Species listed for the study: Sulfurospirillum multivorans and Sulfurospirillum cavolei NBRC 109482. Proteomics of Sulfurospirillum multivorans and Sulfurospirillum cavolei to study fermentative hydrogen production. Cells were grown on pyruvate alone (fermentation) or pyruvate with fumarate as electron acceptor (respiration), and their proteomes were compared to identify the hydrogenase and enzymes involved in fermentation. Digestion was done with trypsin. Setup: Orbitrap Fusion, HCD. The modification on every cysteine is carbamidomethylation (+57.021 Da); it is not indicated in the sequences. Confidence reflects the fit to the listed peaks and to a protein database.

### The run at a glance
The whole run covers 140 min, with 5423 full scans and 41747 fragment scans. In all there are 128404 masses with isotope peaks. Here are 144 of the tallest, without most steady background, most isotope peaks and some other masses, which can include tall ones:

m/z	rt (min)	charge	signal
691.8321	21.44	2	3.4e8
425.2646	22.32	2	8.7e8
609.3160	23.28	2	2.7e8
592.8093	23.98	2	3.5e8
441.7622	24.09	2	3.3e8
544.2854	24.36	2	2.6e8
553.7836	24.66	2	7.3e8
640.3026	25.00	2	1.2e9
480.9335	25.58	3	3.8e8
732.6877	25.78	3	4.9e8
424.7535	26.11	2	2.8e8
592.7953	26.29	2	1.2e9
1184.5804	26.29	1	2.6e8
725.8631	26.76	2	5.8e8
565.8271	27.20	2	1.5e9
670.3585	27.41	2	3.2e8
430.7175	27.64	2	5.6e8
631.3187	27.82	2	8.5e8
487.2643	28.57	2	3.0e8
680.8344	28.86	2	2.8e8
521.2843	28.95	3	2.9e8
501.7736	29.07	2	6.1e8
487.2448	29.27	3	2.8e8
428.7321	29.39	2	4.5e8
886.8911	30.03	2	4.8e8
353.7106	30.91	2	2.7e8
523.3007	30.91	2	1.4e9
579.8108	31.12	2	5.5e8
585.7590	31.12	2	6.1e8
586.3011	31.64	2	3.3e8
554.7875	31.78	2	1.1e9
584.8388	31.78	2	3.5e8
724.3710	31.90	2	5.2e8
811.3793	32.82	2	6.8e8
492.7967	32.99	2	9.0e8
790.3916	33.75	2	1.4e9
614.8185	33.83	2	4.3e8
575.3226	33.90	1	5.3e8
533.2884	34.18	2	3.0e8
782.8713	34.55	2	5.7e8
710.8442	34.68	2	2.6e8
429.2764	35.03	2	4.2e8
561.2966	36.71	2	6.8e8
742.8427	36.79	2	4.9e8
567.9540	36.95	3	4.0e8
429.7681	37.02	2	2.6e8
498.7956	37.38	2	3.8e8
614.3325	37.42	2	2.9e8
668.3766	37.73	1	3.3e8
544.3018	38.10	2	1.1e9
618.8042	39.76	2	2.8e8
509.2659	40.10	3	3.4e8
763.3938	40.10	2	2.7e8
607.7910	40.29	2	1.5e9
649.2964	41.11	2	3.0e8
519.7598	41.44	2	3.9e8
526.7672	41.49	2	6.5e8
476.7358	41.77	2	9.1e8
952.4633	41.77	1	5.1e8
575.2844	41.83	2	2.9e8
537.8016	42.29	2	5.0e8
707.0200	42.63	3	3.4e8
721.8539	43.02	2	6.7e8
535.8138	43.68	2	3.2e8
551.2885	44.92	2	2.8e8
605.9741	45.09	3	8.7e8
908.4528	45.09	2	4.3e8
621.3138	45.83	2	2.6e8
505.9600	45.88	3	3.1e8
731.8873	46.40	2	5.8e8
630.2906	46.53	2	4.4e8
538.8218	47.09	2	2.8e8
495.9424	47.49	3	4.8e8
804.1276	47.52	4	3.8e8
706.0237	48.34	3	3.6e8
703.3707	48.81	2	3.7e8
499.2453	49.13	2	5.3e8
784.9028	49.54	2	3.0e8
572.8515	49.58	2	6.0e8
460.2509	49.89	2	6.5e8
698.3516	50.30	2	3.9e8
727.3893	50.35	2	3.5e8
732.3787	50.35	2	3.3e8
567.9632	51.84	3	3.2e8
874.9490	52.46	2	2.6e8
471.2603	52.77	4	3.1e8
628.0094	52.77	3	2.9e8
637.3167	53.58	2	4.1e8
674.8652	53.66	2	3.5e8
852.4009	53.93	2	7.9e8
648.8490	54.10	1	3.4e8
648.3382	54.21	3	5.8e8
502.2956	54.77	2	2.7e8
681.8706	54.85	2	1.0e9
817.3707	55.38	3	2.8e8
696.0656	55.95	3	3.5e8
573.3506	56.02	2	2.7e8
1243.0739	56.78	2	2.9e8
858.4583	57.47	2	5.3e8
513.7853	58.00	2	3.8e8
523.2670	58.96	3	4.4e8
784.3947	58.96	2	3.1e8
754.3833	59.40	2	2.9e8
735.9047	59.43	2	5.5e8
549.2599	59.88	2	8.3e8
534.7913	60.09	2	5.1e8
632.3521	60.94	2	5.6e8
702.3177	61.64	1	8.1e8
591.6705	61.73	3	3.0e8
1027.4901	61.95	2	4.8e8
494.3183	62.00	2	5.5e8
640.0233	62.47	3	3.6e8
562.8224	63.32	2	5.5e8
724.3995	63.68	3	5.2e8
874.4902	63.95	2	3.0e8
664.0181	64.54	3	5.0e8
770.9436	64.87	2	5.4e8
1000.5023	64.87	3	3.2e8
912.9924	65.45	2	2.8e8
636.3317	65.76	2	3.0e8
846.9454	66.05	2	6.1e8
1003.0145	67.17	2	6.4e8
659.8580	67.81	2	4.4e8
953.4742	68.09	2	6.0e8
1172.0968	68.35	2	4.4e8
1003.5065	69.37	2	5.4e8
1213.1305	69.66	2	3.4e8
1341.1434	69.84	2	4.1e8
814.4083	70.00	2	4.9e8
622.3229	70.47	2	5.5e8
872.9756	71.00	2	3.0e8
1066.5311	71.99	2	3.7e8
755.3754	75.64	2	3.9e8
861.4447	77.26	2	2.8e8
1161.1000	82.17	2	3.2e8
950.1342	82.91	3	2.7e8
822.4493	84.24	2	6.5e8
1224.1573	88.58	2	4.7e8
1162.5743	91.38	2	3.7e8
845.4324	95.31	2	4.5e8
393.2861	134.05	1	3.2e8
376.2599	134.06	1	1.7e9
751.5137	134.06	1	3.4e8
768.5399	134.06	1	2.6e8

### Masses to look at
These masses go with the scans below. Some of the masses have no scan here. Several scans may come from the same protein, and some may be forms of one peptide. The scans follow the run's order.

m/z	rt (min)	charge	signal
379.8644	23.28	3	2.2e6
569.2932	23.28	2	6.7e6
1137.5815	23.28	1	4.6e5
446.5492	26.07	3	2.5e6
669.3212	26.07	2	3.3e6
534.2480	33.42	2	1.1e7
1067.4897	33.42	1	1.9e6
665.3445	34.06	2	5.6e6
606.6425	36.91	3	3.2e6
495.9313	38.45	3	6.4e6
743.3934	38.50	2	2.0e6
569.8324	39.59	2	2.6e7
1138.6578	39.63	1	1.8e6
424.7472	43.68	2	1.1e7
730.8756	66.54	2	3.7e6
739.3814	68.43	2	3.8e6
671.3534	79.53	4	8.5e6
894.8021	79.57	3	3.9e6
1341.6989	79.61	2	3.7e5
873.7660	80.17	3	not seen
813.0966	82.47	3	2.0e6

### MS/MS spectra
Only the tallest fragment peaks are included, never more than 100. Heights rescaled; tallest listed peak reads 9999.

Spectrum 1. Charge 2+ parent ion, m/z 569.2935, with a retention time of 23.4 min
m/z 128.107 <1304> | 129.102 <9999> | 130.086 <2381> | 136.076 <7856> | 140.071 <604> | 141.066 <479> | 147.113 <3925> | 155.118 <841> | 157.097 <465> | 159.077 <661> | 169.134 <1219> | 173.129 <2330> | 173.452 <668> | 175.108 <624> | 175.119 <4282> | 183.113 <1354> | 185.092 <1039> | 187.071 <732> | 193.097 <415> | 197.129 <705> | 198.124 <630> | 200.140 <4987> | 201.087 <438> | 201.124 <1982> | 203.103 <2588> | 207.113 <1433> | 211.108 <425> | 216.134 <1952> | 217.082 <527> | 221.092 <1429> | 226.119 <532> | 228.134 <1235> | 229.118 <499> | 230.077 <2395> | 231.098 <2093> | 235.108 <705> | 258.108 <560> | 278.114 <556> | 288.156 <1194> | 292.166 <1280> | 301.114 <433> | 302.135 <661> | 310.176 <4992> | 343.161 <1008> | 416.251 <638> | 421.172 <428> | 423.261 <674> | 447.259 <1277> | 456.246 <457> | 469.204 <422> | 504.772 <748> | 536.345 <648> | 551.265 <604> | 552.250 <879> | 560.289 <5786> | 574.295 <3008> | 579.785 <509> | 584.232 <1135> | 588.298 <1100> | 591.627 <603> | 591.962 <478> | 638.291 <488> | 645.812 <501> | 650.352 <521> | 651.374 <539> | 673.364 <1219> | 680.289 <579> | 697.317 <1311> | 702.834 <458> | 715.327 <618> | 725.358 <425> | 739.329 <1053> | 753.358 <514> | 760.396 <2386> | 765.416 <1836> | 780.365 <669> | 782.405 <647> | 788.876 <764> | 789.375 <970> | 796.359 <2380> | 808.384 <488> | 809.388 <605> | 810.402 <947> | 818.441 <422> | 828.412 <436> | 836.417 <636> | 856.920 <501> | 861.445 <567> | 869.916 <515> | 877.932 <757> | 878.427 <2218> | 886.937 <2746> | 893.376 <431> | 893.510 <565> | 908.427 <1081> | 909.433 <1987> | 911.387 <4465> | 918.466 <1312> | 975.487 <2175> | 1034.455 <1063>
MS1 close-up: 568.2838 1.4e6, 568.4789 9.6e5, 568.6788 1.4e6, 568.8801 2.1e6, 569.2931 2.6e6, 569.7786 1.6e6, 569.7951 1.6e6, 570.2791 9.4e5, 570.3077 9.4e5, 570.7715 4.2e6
Best candidate: EDKNDLIYK
Posterior probability: 99%
Fragment annotation:
ion	m/z
y1 +K	147.113
y2 +Y	310.176
y3 +I	423.261
y4 +L	536.345
y5 +D	651.374
y6 +N	765.416
y7 +K	893.510
y7^2	447.259
y8^2 +D	504.772
b6	715.327
b7 +I	828.412
y1-H2O	129.102
y1-NH3	130.086
y2-H2O	292.166
b4-H2O	469.204
b4-H2O^2	235.108
b5-H2O	584.232
b6-H2O	697.317
b7-H2O	810.402
a2	217.082
precursor-H2O^2	560.289
int(NDL)	343.161
int(NDLI)	456.246
Imm-Y	136.076
Further peaks fit a co-eluting peptide: YGGTSVGNVER/2 at m/z 569.78, with y1 175.119, b2 221.092, b3 278.114, y5 574.295, y6 673.364, y7 760.396, y8 861.445, y9 918.466, y10 975.487

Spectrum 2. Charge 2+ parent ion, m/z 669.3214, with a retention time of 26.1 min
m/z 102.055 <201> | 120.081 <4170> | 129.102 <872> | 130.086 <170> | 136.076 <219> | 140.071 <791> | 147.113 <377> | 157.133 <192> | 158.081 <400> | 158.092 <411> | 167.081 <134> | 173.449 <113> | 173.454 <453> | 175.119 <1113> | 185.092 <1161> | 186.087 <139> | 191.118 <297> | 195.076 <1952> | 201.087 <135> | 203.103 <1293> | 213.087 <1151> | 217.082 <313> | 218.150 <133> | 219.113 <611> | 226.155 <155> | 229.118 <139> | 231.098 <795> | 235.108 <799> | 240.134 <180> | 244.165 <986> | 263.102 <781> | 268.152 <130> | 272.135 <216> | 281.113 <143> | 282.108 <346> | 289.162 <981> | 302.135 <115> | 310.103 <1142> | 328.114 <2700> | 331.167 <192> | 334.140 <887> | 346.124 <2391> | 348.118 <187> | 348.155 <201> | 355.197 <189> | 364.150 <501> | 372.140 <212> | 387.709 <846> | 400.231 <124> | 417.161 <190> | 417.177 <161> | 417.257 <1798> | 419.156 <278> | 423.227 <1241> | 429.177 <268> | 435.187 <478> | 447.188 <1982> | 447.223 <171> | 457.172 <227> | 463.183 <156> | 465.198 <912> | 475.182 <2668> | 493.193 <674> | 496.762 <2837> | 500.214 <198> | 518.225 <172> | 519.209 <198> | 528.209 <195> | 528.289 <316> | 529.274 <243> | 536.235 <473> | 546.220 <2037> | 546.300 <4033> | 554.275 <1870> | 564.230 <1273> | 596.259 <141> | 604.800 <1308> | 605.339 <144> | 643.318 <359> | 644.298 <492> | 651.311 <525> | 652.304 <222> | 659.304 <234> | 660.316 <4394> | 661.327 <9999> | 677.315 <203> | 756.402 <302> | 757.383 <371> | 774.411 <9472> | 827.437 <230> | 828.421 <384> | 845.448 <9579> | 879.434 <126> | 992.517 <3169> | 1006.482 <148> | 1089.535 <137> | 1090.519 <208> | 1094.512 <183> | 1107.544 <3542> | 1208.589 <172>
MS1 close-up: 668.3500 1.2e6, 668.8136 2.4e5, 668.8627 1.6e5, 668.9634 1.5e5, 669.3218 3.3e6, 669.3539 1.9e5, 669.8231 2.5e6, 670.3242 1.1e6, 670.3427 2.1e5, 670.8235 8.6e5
Best candidate: ETDFAIDEKNR
Posterior probability: 99%
Fragment annotation:
ion	m/z
y1 +R	175.119
y2 +N	289.162
y3 +K	417.257
y4 +E	546.300
y5 +D	661.327
y5^2	331.167
y6 +I	774.411
y6^2	387.709
y7 +A	845.448
y7^2	423.227
y8 +F	992.517
y8^2	496.762
y9 +D	1107.544
y9^2	554.275
y10 +T	1208.589
y10^2	604.800
b2 +ET	231.098
b3 +D	346.124
b4 +F	493.193
b5 +A	564.230
b6 +I	677.315
y1-NH3	158.092
y2-NH3	272.135
y3-NH3	400.231
y4-H2O	528.289
y4-NH3	529.274
y5-H2O	643.318
y5-NH3	644.298
y6-H2O	756.402
y6-NH3	757.383
y7-H2O	827.437
y7-NH3	828.421
y9-H2O	1089.535
y9-NH3	1090.519
b2-H2O	213.087
b3-H2O	328.114
b4-H2O	475.182
b5-H2O	546.220
b6-H2O	659.304
a1	102.055
a2	203.103
a4	465.198
a5	536.235
precursor-H2O^2	660.316
int(FA-CO)	191.118
int(TD)	217.082
int(FA)	219.113
int(ID)	229.118
int(DF-CO)	235.108
int(DF)	263.102
int(DFA)	334.140
int(TDF)	364.150
int(TDFA)	435.187
int(DFAI)	447.223
Imm-F	120.081

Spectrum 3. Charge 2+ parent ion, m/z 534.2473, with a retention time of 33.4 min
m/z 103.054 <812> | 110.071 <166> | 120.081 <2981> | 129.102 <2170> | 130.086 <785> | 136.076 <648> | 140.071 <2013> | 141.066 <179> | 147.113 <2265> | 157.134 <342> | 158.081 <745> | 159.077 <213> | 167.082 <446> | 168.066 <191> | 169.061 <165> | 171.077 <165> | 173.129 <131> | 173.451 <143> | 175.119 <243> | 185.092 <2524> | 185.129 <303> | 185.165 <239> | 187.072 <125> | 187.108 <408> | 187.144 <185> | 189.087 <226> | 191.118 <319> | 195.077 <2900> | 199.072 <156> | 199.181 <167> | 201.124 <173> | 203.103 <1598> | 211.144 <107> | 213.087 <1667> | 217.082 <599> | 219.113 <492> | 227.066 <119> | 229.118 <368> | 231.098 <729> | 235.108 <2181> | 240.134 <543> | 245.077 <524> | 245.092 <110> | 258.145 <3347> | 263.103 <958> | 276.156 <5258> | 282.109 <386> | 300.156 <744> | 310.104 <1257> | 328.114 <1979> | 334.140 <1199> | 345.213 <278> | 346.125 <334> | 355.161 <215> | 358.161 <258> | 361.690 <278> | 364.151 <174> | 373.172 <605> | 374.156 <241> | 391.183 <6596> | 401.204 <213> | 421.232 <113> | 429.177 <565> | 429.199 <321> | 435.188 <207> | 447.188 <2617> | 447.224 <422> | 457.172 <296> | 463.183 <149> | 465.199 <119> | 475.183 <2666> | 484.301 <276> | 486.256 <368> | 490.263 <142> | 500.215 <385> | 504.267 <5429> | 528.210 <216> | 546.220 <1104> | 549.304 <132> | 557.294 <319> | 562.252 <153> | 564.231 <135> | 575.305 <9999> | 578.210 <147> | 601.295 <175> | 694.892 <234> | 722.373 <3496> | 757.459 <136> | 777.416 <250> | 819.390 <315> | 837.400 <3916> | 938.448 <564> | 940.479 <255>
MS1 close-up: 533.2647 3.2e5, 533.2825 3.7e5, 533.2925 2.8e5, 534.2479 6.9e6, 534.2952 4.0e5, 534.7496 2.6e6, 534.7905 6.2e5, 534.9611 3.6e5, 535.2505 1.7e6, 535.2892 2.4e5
Against scan 2, this peptide measures about 270.15 Da lighter. Recurring here: scan 2's b2, b3 and b5. Shifted by that mass: scan 2's y3 to 147.113 (y1 here), y4 to 276.156 (y2 here), y5 to 391.183 (y3 here), y6 to 504.267 (y4 here), y7 to 575.305 (y5 here).
Best candidate: ETDFAIDEK
Posterior probability: 99%
Fragment annotation:
ion	m/z
y1 +K	147.113
y2 +E	276.156
y3 +D	391.183
y4 +I	504.267
y5 +A	575.305
y6 +F	722.373
y6^2	361.690
y7 +D	837.400
y8 +T	938.448
b2 +ET	231.098
b3 +D	346.125
b5 +FA	564.231
y1-H2O	129.102
y1-NH3	130.086
y2-H2O	258.145
y3-H2O	373.172
y3-NH3	374.156
y4-H2O	486.256
y5-H2O	557.294
y7-H2O	819.390
b2-H2O	213.087
b3-H2O	328.114
b4-H2O	475.183
b5-H2O	546.220
a2	203.103
int(AI-CO)	157.134
int(AI)	185.129
int(TD-CO)	189.087
int(FA-CO)	191.118
int(TD-H2O)	199.072
int(ID-CO)	201.124
int(TD)	217.082
int(FA)	219.113
int(DE-H2O)	227.066
int(ID)	229.118
int(DF-CO)	235.108
int(DE)	245.077
int(DF)	263.103
int(AID)	300.156
int(DFA)	334.140
int(IDE)	358.161
int(TDF)	364.151
int(AIDE)	429.199
int(TDFA)	435.188
int(DFAI)	447.224
Imm-F	120.081

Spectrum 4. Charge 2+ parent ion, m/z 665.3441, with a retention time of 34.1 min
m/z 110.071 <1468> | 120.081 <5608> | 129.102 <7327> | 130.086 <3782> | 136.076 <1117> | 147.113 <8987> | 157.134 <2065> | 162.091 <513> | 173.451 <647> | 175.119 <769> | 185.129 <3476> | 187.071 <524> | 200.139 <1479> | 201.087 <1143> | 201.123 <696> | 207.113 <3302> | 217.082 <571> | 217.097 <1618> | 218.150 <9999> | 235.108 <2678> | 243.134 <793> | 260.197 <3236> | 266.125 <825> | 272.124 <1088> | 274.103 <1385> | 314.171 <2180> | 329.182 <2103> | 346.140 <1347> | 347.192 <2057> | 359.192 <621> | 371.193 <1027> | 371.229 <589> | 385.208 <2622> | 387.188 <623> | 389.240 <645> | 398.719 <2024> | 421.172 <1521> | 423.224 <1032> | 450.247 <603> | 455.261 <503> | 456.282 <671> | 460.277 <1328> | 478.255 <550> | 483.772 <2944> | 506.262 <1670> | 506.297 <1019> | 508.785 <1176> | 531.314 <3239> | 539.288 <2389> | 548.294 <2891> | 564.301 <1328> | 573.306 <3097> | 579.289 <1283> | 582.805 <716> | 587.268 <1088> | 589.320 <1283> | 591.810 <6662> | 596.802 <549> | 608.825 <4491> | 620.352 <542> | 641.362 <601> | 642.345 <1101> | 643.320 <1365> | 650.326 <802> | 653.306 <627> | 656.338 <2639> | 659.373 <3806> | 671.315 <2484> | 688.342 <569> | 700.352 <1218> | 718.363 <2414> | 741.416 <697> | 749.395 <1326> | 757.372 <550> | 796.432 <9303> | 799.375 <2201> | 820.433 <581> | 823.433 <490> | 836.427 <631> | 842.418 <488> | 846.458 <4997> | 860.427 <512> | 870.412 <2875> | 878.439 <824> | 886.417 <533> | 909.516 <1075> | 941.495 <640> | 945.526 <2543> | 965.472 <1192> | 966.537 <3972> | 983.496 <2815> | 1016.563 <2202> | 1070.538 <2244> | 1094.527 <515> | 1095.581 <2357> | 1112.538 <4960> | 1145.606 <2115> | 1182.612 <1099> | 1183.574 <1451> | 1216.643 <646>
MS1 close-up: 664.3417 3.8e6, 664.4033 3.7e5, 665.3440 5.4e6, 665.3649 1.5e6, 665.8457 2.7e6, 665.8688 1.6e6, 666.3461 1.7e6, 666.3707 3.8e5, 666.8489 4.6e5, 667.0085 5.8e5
Best candidate: FSEGLHQALEAK
Posterior probability: 99%
Fragment annotation:
ion	m/z
y1 +K	147.113
y2 +A	218.150
y3 +E	347.192
y4 +L	460.277
y5 +A	531.314
y6 +Q	659.373
y7 +H	796.432
y7^2	398.719
y8 +L	909.516
y8^2	455.261
y9 +G	966.537
y9^2	483.772
y10 +E	1095.581
y10^2	548.294
y11 +S	1182.612
y11^2	591.810
b2 +FS	235.108
b4 +EG	421.172
b6 +LH	671.315
b7 +Q	799.375
b8 +A	870.412
b9 +L	983.496
b10 +E	1112.538
b11 +A	1183.574
y1-H2O	129.102
y1-NH3	130.086
y2-H2O	200.139
y2-NH3	201.123
y3-H2O	329.182
y6-H2O	641.362
y6-NH3	642.345
y10-H2O^2	539.288
y11-H2O^2	582.805
b2-H2O	217.097
b3-H2O	346.140
b6-H2O	653.306
b10-H2O	1094.527
a2	207.113
a6	643.320
a8	842.418
precursor-H2O^2	656.338
int(EG)	187.071
int(EA)	201.087
int(SE)	217.082
int(LE)	243.134
int(HQ)	266.125
int(SEG)	274.103
int(SEGL)	387.188
int(LHQA)	450.247
Imm-H	110.071
Imm-F	120.081
Further peaks fit a co-eluting peptide: IAEAVKEAEEIK/2 at m/z 665.37, with b2 185.129, y2 260.197, b3 314.171, b4 385.208, y3 389.240, y5 589.320, y6 718.363, b7 741.416, y7 846.458, b9 941.495, y8 945.526, y9 1016.563, b10 1070.538, y10 1145.606, y11 1216.643

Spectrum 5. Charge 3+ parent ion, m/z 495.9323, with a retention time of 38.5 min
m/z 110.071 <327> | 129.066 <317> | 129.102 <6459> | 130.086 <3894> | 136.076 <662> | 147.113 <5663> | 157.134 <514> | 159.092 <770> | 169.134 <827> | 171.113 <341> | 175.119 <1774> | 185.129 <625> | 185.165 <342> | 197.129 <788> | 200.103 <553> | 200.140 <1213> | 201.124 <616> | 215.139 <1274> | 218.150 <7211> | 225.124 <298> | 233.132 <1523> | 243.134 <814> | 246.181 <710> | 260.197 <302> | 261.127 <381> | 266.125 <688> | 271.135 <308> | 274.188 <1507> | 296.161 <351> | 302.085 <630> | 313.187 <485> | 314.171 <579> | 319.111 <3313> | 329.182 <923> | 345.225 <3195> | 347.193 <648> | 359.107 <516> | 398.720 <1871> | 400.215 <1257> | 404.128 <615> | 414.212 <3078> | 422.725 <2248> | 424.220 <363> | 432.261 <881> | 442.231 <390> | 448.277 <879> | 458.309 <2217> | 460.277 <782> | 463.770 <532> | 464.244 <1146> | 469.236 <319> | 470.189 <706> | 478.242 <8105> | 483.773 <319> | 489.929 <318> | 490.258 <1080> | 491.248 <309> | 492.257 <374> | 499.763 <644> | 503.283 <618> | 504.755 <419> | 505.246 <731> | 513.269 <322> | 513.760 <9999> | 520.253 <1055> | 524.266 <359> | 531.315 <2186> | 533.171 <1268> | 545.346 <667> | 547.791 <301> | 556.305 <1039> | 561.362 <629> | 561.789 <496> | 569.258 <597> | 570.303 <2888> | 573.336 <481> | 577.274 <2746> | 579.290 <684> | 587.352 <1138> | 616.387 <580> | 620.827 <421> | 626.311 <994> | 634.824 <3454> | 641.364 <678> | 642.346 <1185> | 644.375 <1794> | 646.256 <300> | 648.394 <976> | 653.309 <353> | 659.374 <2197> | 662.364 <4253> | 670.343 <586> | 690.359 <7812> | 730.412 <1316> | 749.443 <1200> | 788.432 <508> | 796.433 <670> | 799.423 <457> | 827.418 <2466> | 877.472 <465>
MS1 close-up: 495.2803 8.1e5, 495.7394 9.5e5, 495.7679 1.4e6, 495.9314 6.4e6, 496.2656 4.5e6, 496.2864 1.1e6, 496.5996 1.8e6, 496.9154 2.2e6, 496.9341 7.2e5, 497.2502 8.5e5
Compared with scan 4, this peptide measures about 156.10 Da heavier. Recurring here: scan 4's y2, y3, y4, y5, y6, y7, y7^2 and y9^2. Shifted by that mass: that scan's b4 to 577.274 (b5 here), b6 to 827.418 (b7 here).
Best candidate: RFSEGLHQALEAK
Posterior probability: 99%
Fragment annotation:
ion	m/z
y1 +K	147.113
y2 +A	218.150
y3 +E	347.193
y4 +L	460.277
y5 +A	531.315
y6 +Q	659.374
y7 +H	796.433
y7^2	398.720
y9^2 +GL	483.773
b4	520.253
b5 +G	577.274
b6 +L	690.359
b7 +H	827.418
b7^2	414.212
b8^2 +Q	478.242
b9^2 +A	513.760
b10^2 +L	570.303
b11^2 +E	634.824
b12^2 +A	670.343
y1-H2O	129.102
y1-NH3	130.086
y2-H2O	200.140
y2-NH3	201.124
y3-H2O	329.182
y6-H2O	641.364
y6-NH3	642.346
b8-H2O^2	469.236
b9-H2O^2	504.755
b9-NH3^2	505.246
b10-NH3^2	561.789
b11-NH3^2	626.311
a4	492.257
a6	662.364
a7	799.423
precursor-H2O^3	489.929
precursor-NH3^3	490.258
int(AL-CO)	157.134
int(GL)	171.113
int(AL)	185.129
int(QA)	200.103
int(LE-CO)	215.139
int(LE-H2O)	225.124
int(LE)	243.134
int(HQ)	266.125
int(ALE-H2O)	296.161
int(QAL)	313.187
int(ALE)	314.171
int(QALE)	442.231
Imm-H	110.071

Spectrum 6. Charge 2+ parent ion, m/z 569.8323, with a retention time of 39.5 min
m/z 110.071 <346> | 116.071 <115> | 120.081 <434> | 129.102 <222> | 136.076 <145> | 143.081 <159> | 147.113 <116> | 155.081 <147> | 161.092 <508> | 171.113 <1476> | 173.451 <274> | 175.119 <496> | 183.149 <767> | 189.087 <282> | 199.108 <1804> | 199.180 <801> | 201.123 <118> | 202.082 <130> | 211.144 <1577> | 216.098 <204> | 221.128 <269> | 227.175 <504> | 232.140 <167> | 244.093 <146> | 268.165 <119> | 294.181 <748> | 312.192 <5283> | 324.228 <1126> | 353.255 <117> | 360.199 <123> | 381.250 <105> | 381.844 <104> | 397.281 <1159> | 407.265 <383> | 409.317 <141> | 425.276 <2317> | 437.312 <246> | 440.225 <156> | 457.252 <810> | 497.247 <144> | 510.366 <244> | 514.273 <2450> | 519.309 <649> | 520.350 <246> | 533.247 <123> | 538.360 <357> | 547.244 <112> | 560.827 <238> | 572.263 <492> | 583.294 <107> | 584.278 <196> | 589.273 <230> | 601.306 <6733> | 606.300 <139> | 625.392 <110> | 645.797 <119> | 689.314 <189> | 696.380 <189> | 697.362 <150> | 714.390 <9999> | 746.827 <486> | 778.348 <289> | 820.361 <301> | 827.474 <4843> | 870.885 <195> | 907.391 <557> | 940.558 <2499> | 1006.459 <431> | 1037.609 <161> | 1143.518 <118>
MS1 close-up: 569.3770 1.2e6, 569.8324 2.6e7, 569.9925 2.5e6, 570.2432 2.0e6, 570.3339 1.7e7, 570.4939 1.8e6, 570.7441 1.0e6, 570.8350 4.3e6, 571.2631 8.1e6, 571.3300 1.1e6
Best candidate: TPLIISGPANR
Posterior probability: 99%
Fragment annotation:
ion	m/z
y1 +R	175.119
y3 +AN	360.199
y4 +P	457.252
y5 +G	514.273
y6 +S	601.306
y7 +I	714.390
y8 +I	827.474
y9 +L	940.558
y10 +P	1037.609
y10^2	519.309
b2 +TP	199.108
b3 +L	312.192
b4 +I	425.276
b5 +I	538.360
b6 +S	625.392
y4-NH3	440.225
y5-NH3	497.247
y6-H2O	583.294
y6-NH3	584.278
y7-H2O	696.380
y7-NH3	697.362
b3-H2O	294.181
b4-H2O	407.265
b5-H2O	520.350
a2	171.113
a4	397.281
a5	510.366
precursor-H2O^2	560.827
int(GP)	155.081
int(PL-CO)	183.149
int(LI-CO)	199.180
int(IS)	201.123
int(PL)	211.144
int(LI)	227.175
int(PLI)	324.228
int(PLII)	437.312

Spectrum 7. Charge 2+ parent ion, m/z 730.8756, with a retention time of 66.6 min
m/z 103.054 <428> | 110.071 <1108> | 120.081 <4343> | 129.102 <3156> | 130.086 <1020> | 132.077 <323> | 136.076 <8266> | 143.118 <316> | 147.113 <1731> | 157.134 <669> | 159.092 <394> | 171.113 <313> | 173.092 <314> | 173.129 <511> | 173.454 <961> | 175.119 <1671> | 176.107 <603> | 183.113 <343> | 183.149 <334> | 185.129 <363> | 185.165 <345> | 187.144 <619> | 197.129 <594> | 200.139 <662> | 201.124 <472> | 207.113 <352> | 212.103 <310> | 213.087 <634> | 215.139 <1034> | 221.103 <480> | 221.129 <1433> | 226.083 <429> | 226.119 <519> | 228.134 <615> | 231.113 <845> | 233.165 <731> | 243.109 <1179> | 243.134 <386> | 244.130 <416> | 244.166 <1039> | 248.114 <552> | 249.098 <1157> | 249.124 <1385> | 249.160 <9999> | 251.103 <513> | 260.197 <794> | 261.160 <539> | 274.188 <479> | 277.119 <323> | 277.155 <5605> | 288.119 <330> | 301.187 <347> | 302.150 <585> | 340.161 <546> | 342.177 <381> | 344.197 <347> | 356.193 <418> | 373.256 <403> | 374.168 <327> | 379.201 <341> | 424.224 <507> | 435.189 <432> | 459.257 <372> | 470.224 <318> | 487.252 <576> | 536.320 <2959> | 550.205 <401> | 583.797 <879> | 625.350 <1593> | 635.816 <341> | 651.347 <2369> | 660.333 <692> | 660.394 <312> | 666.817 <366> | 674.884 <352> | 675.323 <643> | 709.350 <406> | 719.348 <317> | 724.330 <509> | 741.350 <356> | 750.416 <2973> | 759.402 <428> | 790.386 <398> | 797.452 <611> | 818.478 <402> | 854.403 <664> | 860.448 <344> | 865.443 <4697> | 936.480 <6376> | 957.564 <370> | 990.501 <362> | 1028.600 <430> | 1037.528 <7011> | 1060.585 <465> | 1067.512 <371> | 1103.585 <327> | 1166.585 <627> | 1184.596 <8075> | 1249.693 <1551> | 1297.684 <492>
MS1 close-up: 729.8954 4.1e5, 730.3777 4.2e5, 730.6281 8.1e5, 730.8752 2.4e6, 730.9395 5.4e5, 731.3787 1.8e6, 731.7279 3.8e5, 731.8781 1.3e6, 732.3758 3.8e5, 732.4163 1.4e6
Best candidate: YLFTADVDYVVR
Posterior probability: 99%
Fragment annotation:
ion	m/z
y1 +R	175.119
y2 +V	274.188
y3 +V	373.256
y4 +Y	536.320
y5 +D	651.347
y6 +V	750.416
y7 +D	865.443
y8 +A	936.480
y9 +T	1037.528
y10 +F	1184.596
y11 +L	1297.684
b2 +YL	277.155
b3 +F	424.224
y10-H2O	1166.585
y10-H2O^2	583.797
a2	249.160
int(TA)	173.092
int(FT-CO)	221.129
int(FT-H2O)	231.113
int(LF-CO)	233.165
int(FT)	249.124
int(LF)	261.160
int(TAD)	288.119
int(FTAD)	435.189
Imm-F	120.081
Imm-Y	136.076

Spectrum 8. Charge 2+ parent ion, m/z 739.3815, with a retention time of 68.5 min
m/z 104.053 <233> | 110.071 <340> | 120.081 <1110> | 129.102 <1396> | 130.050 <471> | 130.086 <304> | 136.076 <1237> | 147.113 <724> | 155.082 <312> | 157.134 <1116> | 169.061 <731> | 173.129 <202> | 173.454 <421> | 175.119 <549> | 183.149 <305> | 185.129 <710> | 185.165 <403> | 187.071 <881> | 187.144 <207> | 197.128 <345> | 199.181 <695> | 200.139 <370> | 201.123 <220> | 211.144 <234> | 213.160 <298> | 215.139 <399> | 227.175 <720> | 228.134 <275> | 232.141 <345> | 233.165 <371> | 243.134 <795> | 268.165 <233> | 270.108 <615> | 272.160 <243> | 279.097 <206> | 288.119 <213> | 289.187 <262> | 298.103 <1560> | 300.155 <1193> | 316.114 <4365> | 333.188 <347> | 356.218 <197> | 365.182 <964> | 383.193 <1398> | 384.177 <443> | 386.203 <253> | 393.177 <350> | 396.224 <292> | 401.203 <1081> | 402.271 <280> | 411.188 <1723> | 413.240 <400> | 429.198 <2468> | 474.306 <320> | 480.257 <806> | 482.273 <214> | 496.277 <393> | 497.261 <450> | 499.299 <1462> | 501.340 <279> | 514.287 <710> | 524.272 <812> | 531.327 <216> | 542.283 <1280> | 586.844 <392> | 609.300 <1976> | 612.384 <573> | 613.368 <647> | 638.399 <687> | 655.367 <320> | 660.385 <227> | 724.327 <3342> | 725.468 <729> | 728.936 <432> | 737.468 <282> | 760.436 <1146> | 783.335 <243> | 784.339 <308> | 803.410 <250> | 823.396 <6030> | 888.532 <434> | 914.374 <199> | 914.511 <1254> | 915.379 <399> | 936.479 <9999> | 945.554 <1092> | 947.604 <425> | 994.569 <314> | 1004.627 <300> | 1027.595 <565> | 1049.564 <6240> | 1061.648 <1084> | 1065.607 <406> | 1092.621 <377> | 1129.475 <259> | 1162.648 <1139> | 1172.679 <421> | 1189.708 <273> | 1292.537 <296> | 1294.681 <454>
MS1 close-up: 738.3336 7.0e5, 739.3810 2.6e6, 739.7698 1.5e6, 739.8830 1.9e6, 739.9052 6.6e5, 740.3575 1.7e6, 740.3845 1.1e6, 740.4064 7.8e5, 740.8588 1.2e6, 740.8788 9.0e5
Best candidate: EGEIIIVDEFTGR
Posterior probability: 99%
Fragment annotation:
ion	m/z
y1 +R	175.119
y2 +G	232.141
y3 +T	333.188
y4 +F	480.257
y5 +E	609.300
y6 +D	724.327
y7 +V	823.396
y8 +I	936.479
y9 +I	1049.564
y10 +I	1162.648
b2 +EG	187.071
b3 +E	316.114
b4 +I	429.198
b5 +I	542.283
b6 +I	655.367
b2-H2O	169.061
b3-H2O	298.103
b4-H2O	411.188
b5-H2O	524.272
a3	288.119
a4	401.203
a5	514.287
int(IV-CO)	185.165
int(II-CO)	199.181
int(IV)	213.160
int(EI-CO)	215.139
int(II)	227.175
int(EI)	243.134
int(GEI)	300.155
int(EII)	356.218
int(GEII)	413.240
Imm-F	120.081
Further peaks fit a co-eluting peptide: KVNSAIFPGIQGGPLVHVIAAK/3 at m/z 739.44, with y1 147.113, y3 289.187, y4 402.271, y5 501.340, b6 613.368, y6 638.399, y7 737.468, b7 760.436, b9 914.511, y9 947.604, y10 1004.627, b10 1027.595, y11 1061.648, y12 1189.708

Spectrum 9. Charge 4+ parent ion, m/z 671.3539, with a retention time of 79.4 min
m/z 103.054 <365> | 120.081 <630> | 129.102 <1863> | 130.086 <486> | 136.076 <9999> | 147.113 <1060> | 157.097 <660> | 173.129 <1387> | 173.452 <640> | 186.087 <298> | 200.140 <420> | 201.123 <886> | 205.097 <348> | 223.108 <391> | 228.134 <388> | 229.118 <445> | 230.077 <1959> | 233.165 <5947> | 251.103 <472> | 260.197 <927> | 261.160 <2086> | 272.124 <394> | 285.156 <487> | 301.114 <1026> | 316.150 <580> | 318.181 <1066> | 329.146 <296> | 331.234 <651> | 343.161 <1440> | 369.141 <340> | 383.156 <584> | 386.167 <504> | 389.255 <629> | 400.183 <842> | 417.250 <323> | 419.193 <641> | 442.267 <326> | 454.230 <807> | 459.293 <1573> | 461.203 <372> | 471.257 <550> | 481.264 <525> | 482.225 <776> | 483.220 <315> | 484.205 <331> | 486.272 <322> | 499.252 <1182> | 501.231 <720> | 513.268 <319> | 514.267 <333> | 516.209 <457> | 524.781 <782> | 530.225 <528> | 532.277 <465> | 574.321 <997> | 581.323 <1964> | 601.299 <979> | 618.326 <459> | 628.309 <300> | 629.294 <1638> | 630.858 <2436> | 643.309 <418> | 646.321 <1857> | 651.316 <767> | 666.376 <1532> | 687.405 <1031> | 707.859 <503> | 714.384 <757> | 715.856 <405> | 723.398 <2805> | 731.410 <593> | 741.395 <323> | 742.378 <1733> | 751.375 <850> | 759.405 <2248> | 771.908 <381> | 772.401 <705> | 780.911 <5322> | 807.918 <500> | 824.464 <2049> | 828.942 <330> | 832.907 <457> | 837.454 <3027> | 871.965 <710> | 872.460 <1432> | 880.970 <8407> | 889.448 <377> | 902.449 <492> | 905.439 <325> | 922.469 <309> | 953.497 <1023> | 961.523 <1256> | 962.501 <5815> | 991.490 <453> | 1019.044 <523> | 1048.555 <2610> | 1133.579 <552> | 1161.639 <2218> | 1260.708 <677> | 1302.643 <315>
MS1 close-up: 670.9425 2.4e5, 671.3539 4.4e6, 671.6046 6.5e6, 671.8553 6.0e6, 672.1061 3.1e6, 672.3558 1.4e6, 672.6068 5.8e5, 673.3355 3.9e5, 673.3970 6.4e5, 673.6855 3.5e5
Best candidate: LFGVDNLYSLDNAVLSHHLDQALK
Posterior probability: 99%
Fragment annotation:
ion	m/z
y1 +K	147.113
y2 +L	260.197
y3 +A	331.234
y4 +Q	459.293
y5 +D	574.321
y6 +L	687.405
y7 +H	824.464
y8 +H	961.523
y8^2	481.264
y9 +S	1048.555
y9^2	524.781
y10 +L	1161.639
y10^2	581.323
y11 +V	1260.708
y11^2	630.858
y12^2 +A	666.376
y13^2 +N	723.398
y14^2 +D	780.911
y15^2 +L	837.454
y16^2 +S	880.970
y17^2 +Y	962.501
y18^2 +L	1019.044
y20^2 +DN	1133.579
b2 +LF	261.160
b3 +G	318.181
b4 +V	417.250
b5 +D	532.277
b6 +N	646.321
b7 +L	759.405
b8 +Y	922.469
y1-H2O	129.102
y1-NH3	130.086
y4-NH3	442.267
y14-H2O^2	771.908
y14-NH3^2	772.401
y15-NH3^2	828.942
y16-H2O^2	871.965
y16-NH3^2	872.460
y17-H2O^2	953.497
b5-H2O	514.267
b6-H2O	628.309
b6-NH3	629.294
b7-H2O	741.395
b7-NH3	742.378
b8-NH3	905.439
b9-H2O	991.490
a2	233.165
a4	389.255
a6	618.326
a7	731.410
int(GV)	157.097
int(SL-CO)	173.129
int(NA)	186.087
int(NL-CO)	200.140
int(SL)	201.123
int(FG)	205.097
int(YS-CO)	223.108
int(NL)	228.134
int(LD)	229.118
int(DN)	230.077
int(YS)	251.103
int(GVD)	272.124
int(NAV)	285.156
int(DNA)	301.114
int(SLD)	316.150
int(VDN)	329.146
int(DNL)	343.161
int(GVDN)	386.167
int(DNAV)	400.183
int(FGVD)	419.193
Imm-F	120.081
Imm-Y	136.076

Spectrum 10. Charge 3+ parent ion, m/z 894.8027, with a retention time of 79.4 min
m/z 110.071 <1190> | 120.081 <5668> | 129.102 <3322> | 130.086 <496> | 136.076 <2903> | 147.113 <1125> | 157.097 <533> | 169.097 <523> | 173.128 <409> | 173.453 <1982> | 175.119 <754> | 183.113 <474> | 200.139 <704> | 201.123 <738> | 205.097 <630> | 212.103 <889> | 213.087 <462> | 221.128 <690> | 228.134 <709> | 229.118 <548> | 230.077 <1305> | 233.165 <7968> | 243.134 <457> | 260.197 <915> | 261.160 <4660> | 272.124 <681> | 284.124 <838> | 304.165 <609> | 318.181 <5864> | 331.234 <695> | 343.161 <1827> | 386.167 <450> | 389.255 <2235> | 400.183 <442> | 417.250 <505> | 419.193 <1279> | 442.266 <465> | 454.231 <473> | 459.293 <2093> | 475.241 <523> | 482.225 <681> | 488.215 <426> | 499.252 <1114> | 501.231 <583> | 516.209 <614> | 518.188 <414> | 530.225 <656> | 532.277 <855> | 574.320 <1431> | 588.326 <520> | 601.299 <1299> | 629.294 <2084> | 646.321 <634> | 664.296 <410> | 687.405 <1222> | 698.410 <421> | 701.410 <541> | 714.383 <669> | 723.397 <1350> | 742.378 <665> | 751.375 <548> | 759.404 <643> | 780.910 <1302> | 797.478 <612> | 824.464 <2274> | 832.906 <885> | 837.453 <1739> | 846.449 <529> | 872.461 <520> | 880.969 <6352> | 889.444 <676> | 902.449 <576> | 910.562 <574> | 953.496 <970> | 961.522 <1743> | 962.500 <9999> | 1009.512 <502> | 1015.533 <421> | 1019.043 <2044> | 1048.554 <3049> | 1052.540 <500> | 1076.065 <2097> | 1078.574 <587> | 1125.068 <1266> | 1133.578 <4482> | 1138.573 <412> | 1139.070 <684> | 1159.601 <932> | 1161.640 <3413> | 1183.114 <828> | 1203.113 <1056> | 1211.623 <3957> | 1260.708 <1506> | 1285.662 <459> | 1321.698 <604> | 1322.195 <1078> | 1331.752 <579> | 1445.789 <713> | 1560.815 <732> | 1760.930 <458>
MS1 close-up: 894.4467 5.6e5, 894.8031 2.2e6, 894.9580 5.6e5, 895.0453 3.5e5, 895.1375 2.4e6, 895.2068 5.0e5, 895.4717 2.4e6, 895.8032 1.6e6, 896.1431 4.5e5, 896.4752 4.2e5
Same neutral mass as scan 9, at another charge and at about the same time. The peaks in common include scan 9's y11, y13^2, y14^2, y15^2, y16^2, y17^2, y18^2 and y20^2.
Best candidate: LFGVDNLYSLDNAVLSHHLDQALK
Posterior probability: 99%
Fragment annotation:
ion	m/z
y1 +K	147.113
y2 +L	260.197
y3 +A	331.234
y4 +Q	459.293
y5 +D	574.320
y6 +L	687.405
y7 +H	824.464
y8 +H	961.522
y9 +S	1048.554
y10 +L	1161.640
y11 +V	1260.708
y12 +A	1331.752
y13 +N	1445.789
y13^2	723.397
y14 +D	1560.815
y14^2	780.910
y15^2 +L	837.453
y16 +S	1760.930
y16^2	880.969
y17^2 +Y	962.500
y18^2 +L	1019.043
y19^2 +N	1076.065
y20^2 +D	1133.578
y21^2 +V	1183.114
y22^2 +G	1211.623
b2 +LF	261.160
b3 +G	318.181
b4 +V	417.250
b5 +D	532.277
b6 +N	646.321
b7 +L	759.404
y1-H2O	129.102
y1-NH3	130.086
y4-NH3	442.266
y16-NH3^2	872.461
y17-H2O^2	953.496
y20-NH3^2	1125.068
b6-NH3	629.294
b7-NH3	742.378
a2	233.165
a4	389.255
int(GV)	157.097
int(SL-CO)	173.128
int(SL-H2O)	183.113
int(NL-CO)	200.139
int(SL)	201.123
int(FG)	205.097
int(NL)	228.134
int(LD)	229.118
int(DN)	230.077
int(GVD)	272.124
int(FGV)	304.165
int(DNL)	343.161
int(GVDN)	386.167
int(DNAV)	400.183
int(FGVD)	419.193
int(LSHH)	475.241
Imm-H	110.071
Imm-F	120.081
Imm-Y	136.076

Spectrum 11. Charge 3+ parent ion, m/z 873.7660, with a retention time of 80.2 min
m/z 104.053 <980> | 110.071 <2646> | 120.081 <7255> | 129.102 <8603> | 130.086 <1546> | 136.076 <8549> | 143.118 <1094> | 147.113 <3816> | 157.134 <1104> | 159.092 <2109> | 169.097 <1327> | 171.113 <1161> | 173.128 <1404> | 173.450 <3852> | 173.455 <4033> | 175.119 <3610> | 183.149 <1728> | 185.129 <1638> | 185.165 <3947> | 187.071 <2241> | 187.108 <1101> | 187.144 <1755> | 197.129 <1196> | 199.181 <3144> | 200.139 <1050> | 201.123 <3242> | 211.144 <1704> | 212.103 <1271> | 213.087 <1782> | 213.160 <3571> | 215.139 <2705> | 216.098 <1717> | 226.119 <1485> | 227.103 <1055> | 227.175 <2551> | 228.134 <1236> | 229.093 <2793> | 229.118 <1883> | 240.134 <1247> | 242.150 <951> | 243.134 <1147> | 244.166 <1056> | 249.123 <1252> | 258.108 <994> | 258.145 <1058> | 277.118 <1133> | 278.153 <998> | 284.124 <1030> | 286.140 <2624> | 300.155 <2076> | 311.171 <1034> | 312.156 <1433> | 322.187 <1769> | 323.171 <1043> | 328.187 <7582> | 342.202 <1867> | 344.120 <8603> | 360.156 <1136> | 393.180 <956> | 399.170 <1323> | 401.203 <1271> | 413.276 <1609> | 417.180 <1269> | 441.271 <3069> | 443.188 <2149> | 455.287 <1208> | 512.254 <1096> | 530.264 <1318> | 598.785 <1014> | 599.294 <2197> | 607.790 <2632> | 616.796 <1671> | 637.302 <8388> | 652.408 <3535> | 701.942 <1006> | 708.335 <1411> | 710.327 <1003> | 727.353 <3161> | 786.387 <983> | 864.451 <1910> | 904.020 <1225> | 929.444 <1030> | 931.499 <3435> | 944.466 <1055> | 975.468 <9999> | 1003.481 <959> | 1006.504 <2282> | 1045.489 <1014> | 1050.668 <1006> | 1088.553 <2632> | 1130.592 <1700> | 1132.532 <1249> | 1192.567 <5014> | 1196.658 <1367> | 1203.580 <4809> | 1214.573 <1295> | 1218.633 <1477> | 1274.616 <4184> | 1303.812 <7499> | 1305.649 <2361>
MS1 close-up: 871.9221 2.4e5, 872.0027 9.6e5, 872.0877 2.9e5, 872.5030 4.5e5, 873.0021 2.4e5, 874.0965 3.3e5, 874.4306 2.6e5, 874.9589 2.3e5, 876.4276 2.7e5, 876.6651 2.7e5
Best candidate: EGVMIKEESQTLADITFQNYFR
Posterior probability: 99%
Fragment annotation:
ion	m/z
y1 +R	175.119
y2 +F	322.187
y4 +NY	599.294
y5 +Q	727.353
y7 +TF	975.468
y8 +I	1088.553
y9 +D	1203.580
y10 +A	1274.616
b2 +EG	187.071
b3 +V	286.140
b4 +M	417.180
b5 +I	530.264
b9	1003.481
b11^2 +QT	616.796
y5-NH3	710.327
b4-H2O	399.170
b5-H2O	512.254
b11-H2O	1214.573
b11-H2O^2	607.790
a3	258.145
int(LAD)	300.155
int(TLAD)	401.203
Imm-M	104.053
Imm-F	120.081
Imm-Y	136.076

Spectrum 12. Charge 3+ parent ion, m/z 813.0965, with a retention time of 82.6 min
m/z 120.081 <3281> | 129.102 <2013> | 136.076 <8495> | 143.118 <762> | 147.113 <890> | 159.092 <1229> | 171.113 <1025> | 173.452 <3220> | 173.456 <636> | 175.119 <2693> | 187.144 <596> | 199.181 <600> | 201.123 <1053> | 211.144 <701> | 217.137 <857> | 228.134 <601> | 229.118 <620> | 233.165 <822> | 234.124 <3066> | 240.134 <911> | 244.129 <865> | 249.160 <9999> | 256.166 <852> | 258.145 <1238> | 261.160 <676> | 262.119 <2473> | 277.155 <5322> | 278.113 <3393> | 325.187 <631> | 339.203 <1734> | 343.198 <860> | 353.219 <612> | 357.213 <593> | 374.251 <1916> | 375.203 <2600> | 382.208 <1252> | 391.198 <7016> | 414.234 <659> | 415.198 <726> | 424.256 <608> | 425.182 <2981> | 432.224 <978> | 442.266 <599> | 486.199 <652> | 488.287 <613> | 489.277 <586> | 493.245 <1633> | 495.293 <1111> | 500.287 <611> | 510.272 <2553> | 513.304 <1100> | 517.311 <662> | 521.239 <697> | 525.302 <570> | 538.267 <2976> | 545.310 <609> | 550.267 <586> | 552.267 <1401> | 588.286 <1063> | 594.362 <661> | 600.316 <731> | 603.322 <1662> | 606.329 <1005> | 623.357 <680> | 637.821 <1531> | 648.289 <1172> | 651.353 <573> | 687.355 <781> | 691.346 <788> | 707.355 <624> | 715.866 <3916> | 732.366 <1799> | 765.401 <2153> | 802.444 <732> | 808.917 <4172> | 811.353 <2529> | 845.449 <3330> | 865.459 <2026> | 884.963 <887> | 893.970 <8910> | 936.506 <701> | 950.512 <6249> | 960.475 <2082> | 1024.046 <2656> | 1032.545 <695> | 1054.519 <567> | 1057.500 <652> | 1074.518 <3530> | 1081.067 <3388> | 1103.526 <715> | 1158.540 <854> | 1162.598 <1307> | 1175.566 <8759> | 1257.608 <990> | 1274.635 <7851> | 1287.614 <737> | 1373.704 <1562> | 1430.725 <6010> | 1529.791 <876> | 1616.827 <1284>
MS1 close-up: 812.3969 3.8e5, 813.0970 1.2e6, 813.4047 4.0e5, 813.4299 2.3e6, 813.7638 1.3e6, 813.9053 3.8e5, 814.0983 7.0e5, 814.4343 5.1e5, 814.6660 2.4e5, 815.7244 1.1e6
Best candidate: IYNFLGLSVGVVTNDLENDAKR
Posterior probability: 99%
Fragment annotation:
ion	m/z
y1 +R	175.119
y3 +AK	374.251
y4 +D	489.277
y5 +N	603.322
y6 +E	732.366
y7 +L	845.449
y8 +D	960.475
y9 +N	1074.518
y10 +T	1175.566
y10^2	588.286
y11 +V	1274.635
y11^2	637.821
y12 +V	1373.704
y12^2	687.355
y13 +G	1430.725
y13^2	715.866
y14 +V	1529.791
y14^2	765.401
y15 +S	1616.827
y15^2	808.917
y16^2 +L	865.459
y17^2 +G	893.970
y18^2 +L	950.512
y19^2 +F	1024.046
y20^2 +N	1081.067
y21^2 +Y	1162.598
b2 +IY	277.155
b3 +N	391.198
b4 +F	538.267
b5 +L	651.353
y9-NH3	1057.500
y10-NH3	1158.540
y11-NH3	1257.608
y13-NH3^2	707.355
y17-H2O^2	884.963
b4-NH3	521.239
b6-NH3	691.346
a2	249.160
a4	510.272
a5	623.357
int(LG-CO)	143.118
int(LG)	171.113
int(LS)	201.123
int(DL)	229.118
int(FL-CO)	233.165
int(NF-CO)	234.124
int(GLS-H2O)	240.134
int(SVG)	244.129
int(VGV)	256.166
int(GLS)	258.145
int(FL)	261.160
int(NF)	262.119
int(YN)	278.113
int(SVGV)	343.198
int(GLSV)	357.213
int(NFL)	375.203
int(VVTN)	414.234
int(YNF)	425.182
int(NFLG)	432.224
Imm-F	120.081
Imm-Y	136.076

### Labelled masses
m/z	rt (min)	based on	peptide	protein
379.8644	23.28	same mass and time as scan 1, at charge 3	EDKNDLIYK	secA
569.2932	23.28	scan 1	EDKNDLIYK	secA
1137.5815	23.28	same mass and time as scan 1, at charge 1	EDKNDLIYK	secA
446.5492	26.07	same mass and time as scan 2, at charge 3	ETDFAIDEKNR	secA
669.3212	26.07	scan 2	ETDFAIDEKNR	secA
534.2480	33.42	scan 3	ETDFAIDEK	secA
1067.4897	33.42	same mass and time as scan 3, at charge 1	ETDFAIDEK	secA
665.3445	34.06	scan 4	FSEGLHQALEAK	secA
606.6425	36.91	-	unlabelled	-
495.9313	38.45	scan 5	RFSEGLHQALEAK	secA
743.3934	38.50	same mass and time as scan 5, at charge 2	RFSEGLHQALEAK	secA
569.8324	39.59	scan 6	TPLIISGPANR	secA
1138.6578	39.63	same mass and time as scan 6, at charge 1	TPLIISGPANR	secA
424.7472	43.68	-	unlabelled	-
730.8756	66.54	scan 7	YLFTADVDYVVR	secA
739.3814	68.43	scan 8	EGEIIIVDEFTGR	secA
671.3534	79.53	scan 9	LFGVDNLYSLDNAVLSHHLDQALK	secA
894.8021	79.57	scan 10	LFGVDNLYSLDNAVLSHHLDQALK	secA
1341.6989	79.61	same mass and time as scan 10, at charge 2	LFGVDNLYSLDNAVLSHHLDQALK	secA
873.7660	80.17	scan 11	EGVMIKEESQTLADITFQNYFR	secA
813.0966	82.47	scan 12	IYNFLGLSVGVVTNDLENDAKR	secA

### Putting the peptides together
- Scans 1, 2, 3, 4, 5, 6, 7, 8, 9, 10, 11 and 12: 11 peptides of Protein translocase subunit SecA (secA, A0AA86DZV2). These scans cover residues 147-168, 223-233, 251-261, 276-299, 302-326, 332-366 and 405-413 of its 858 residues.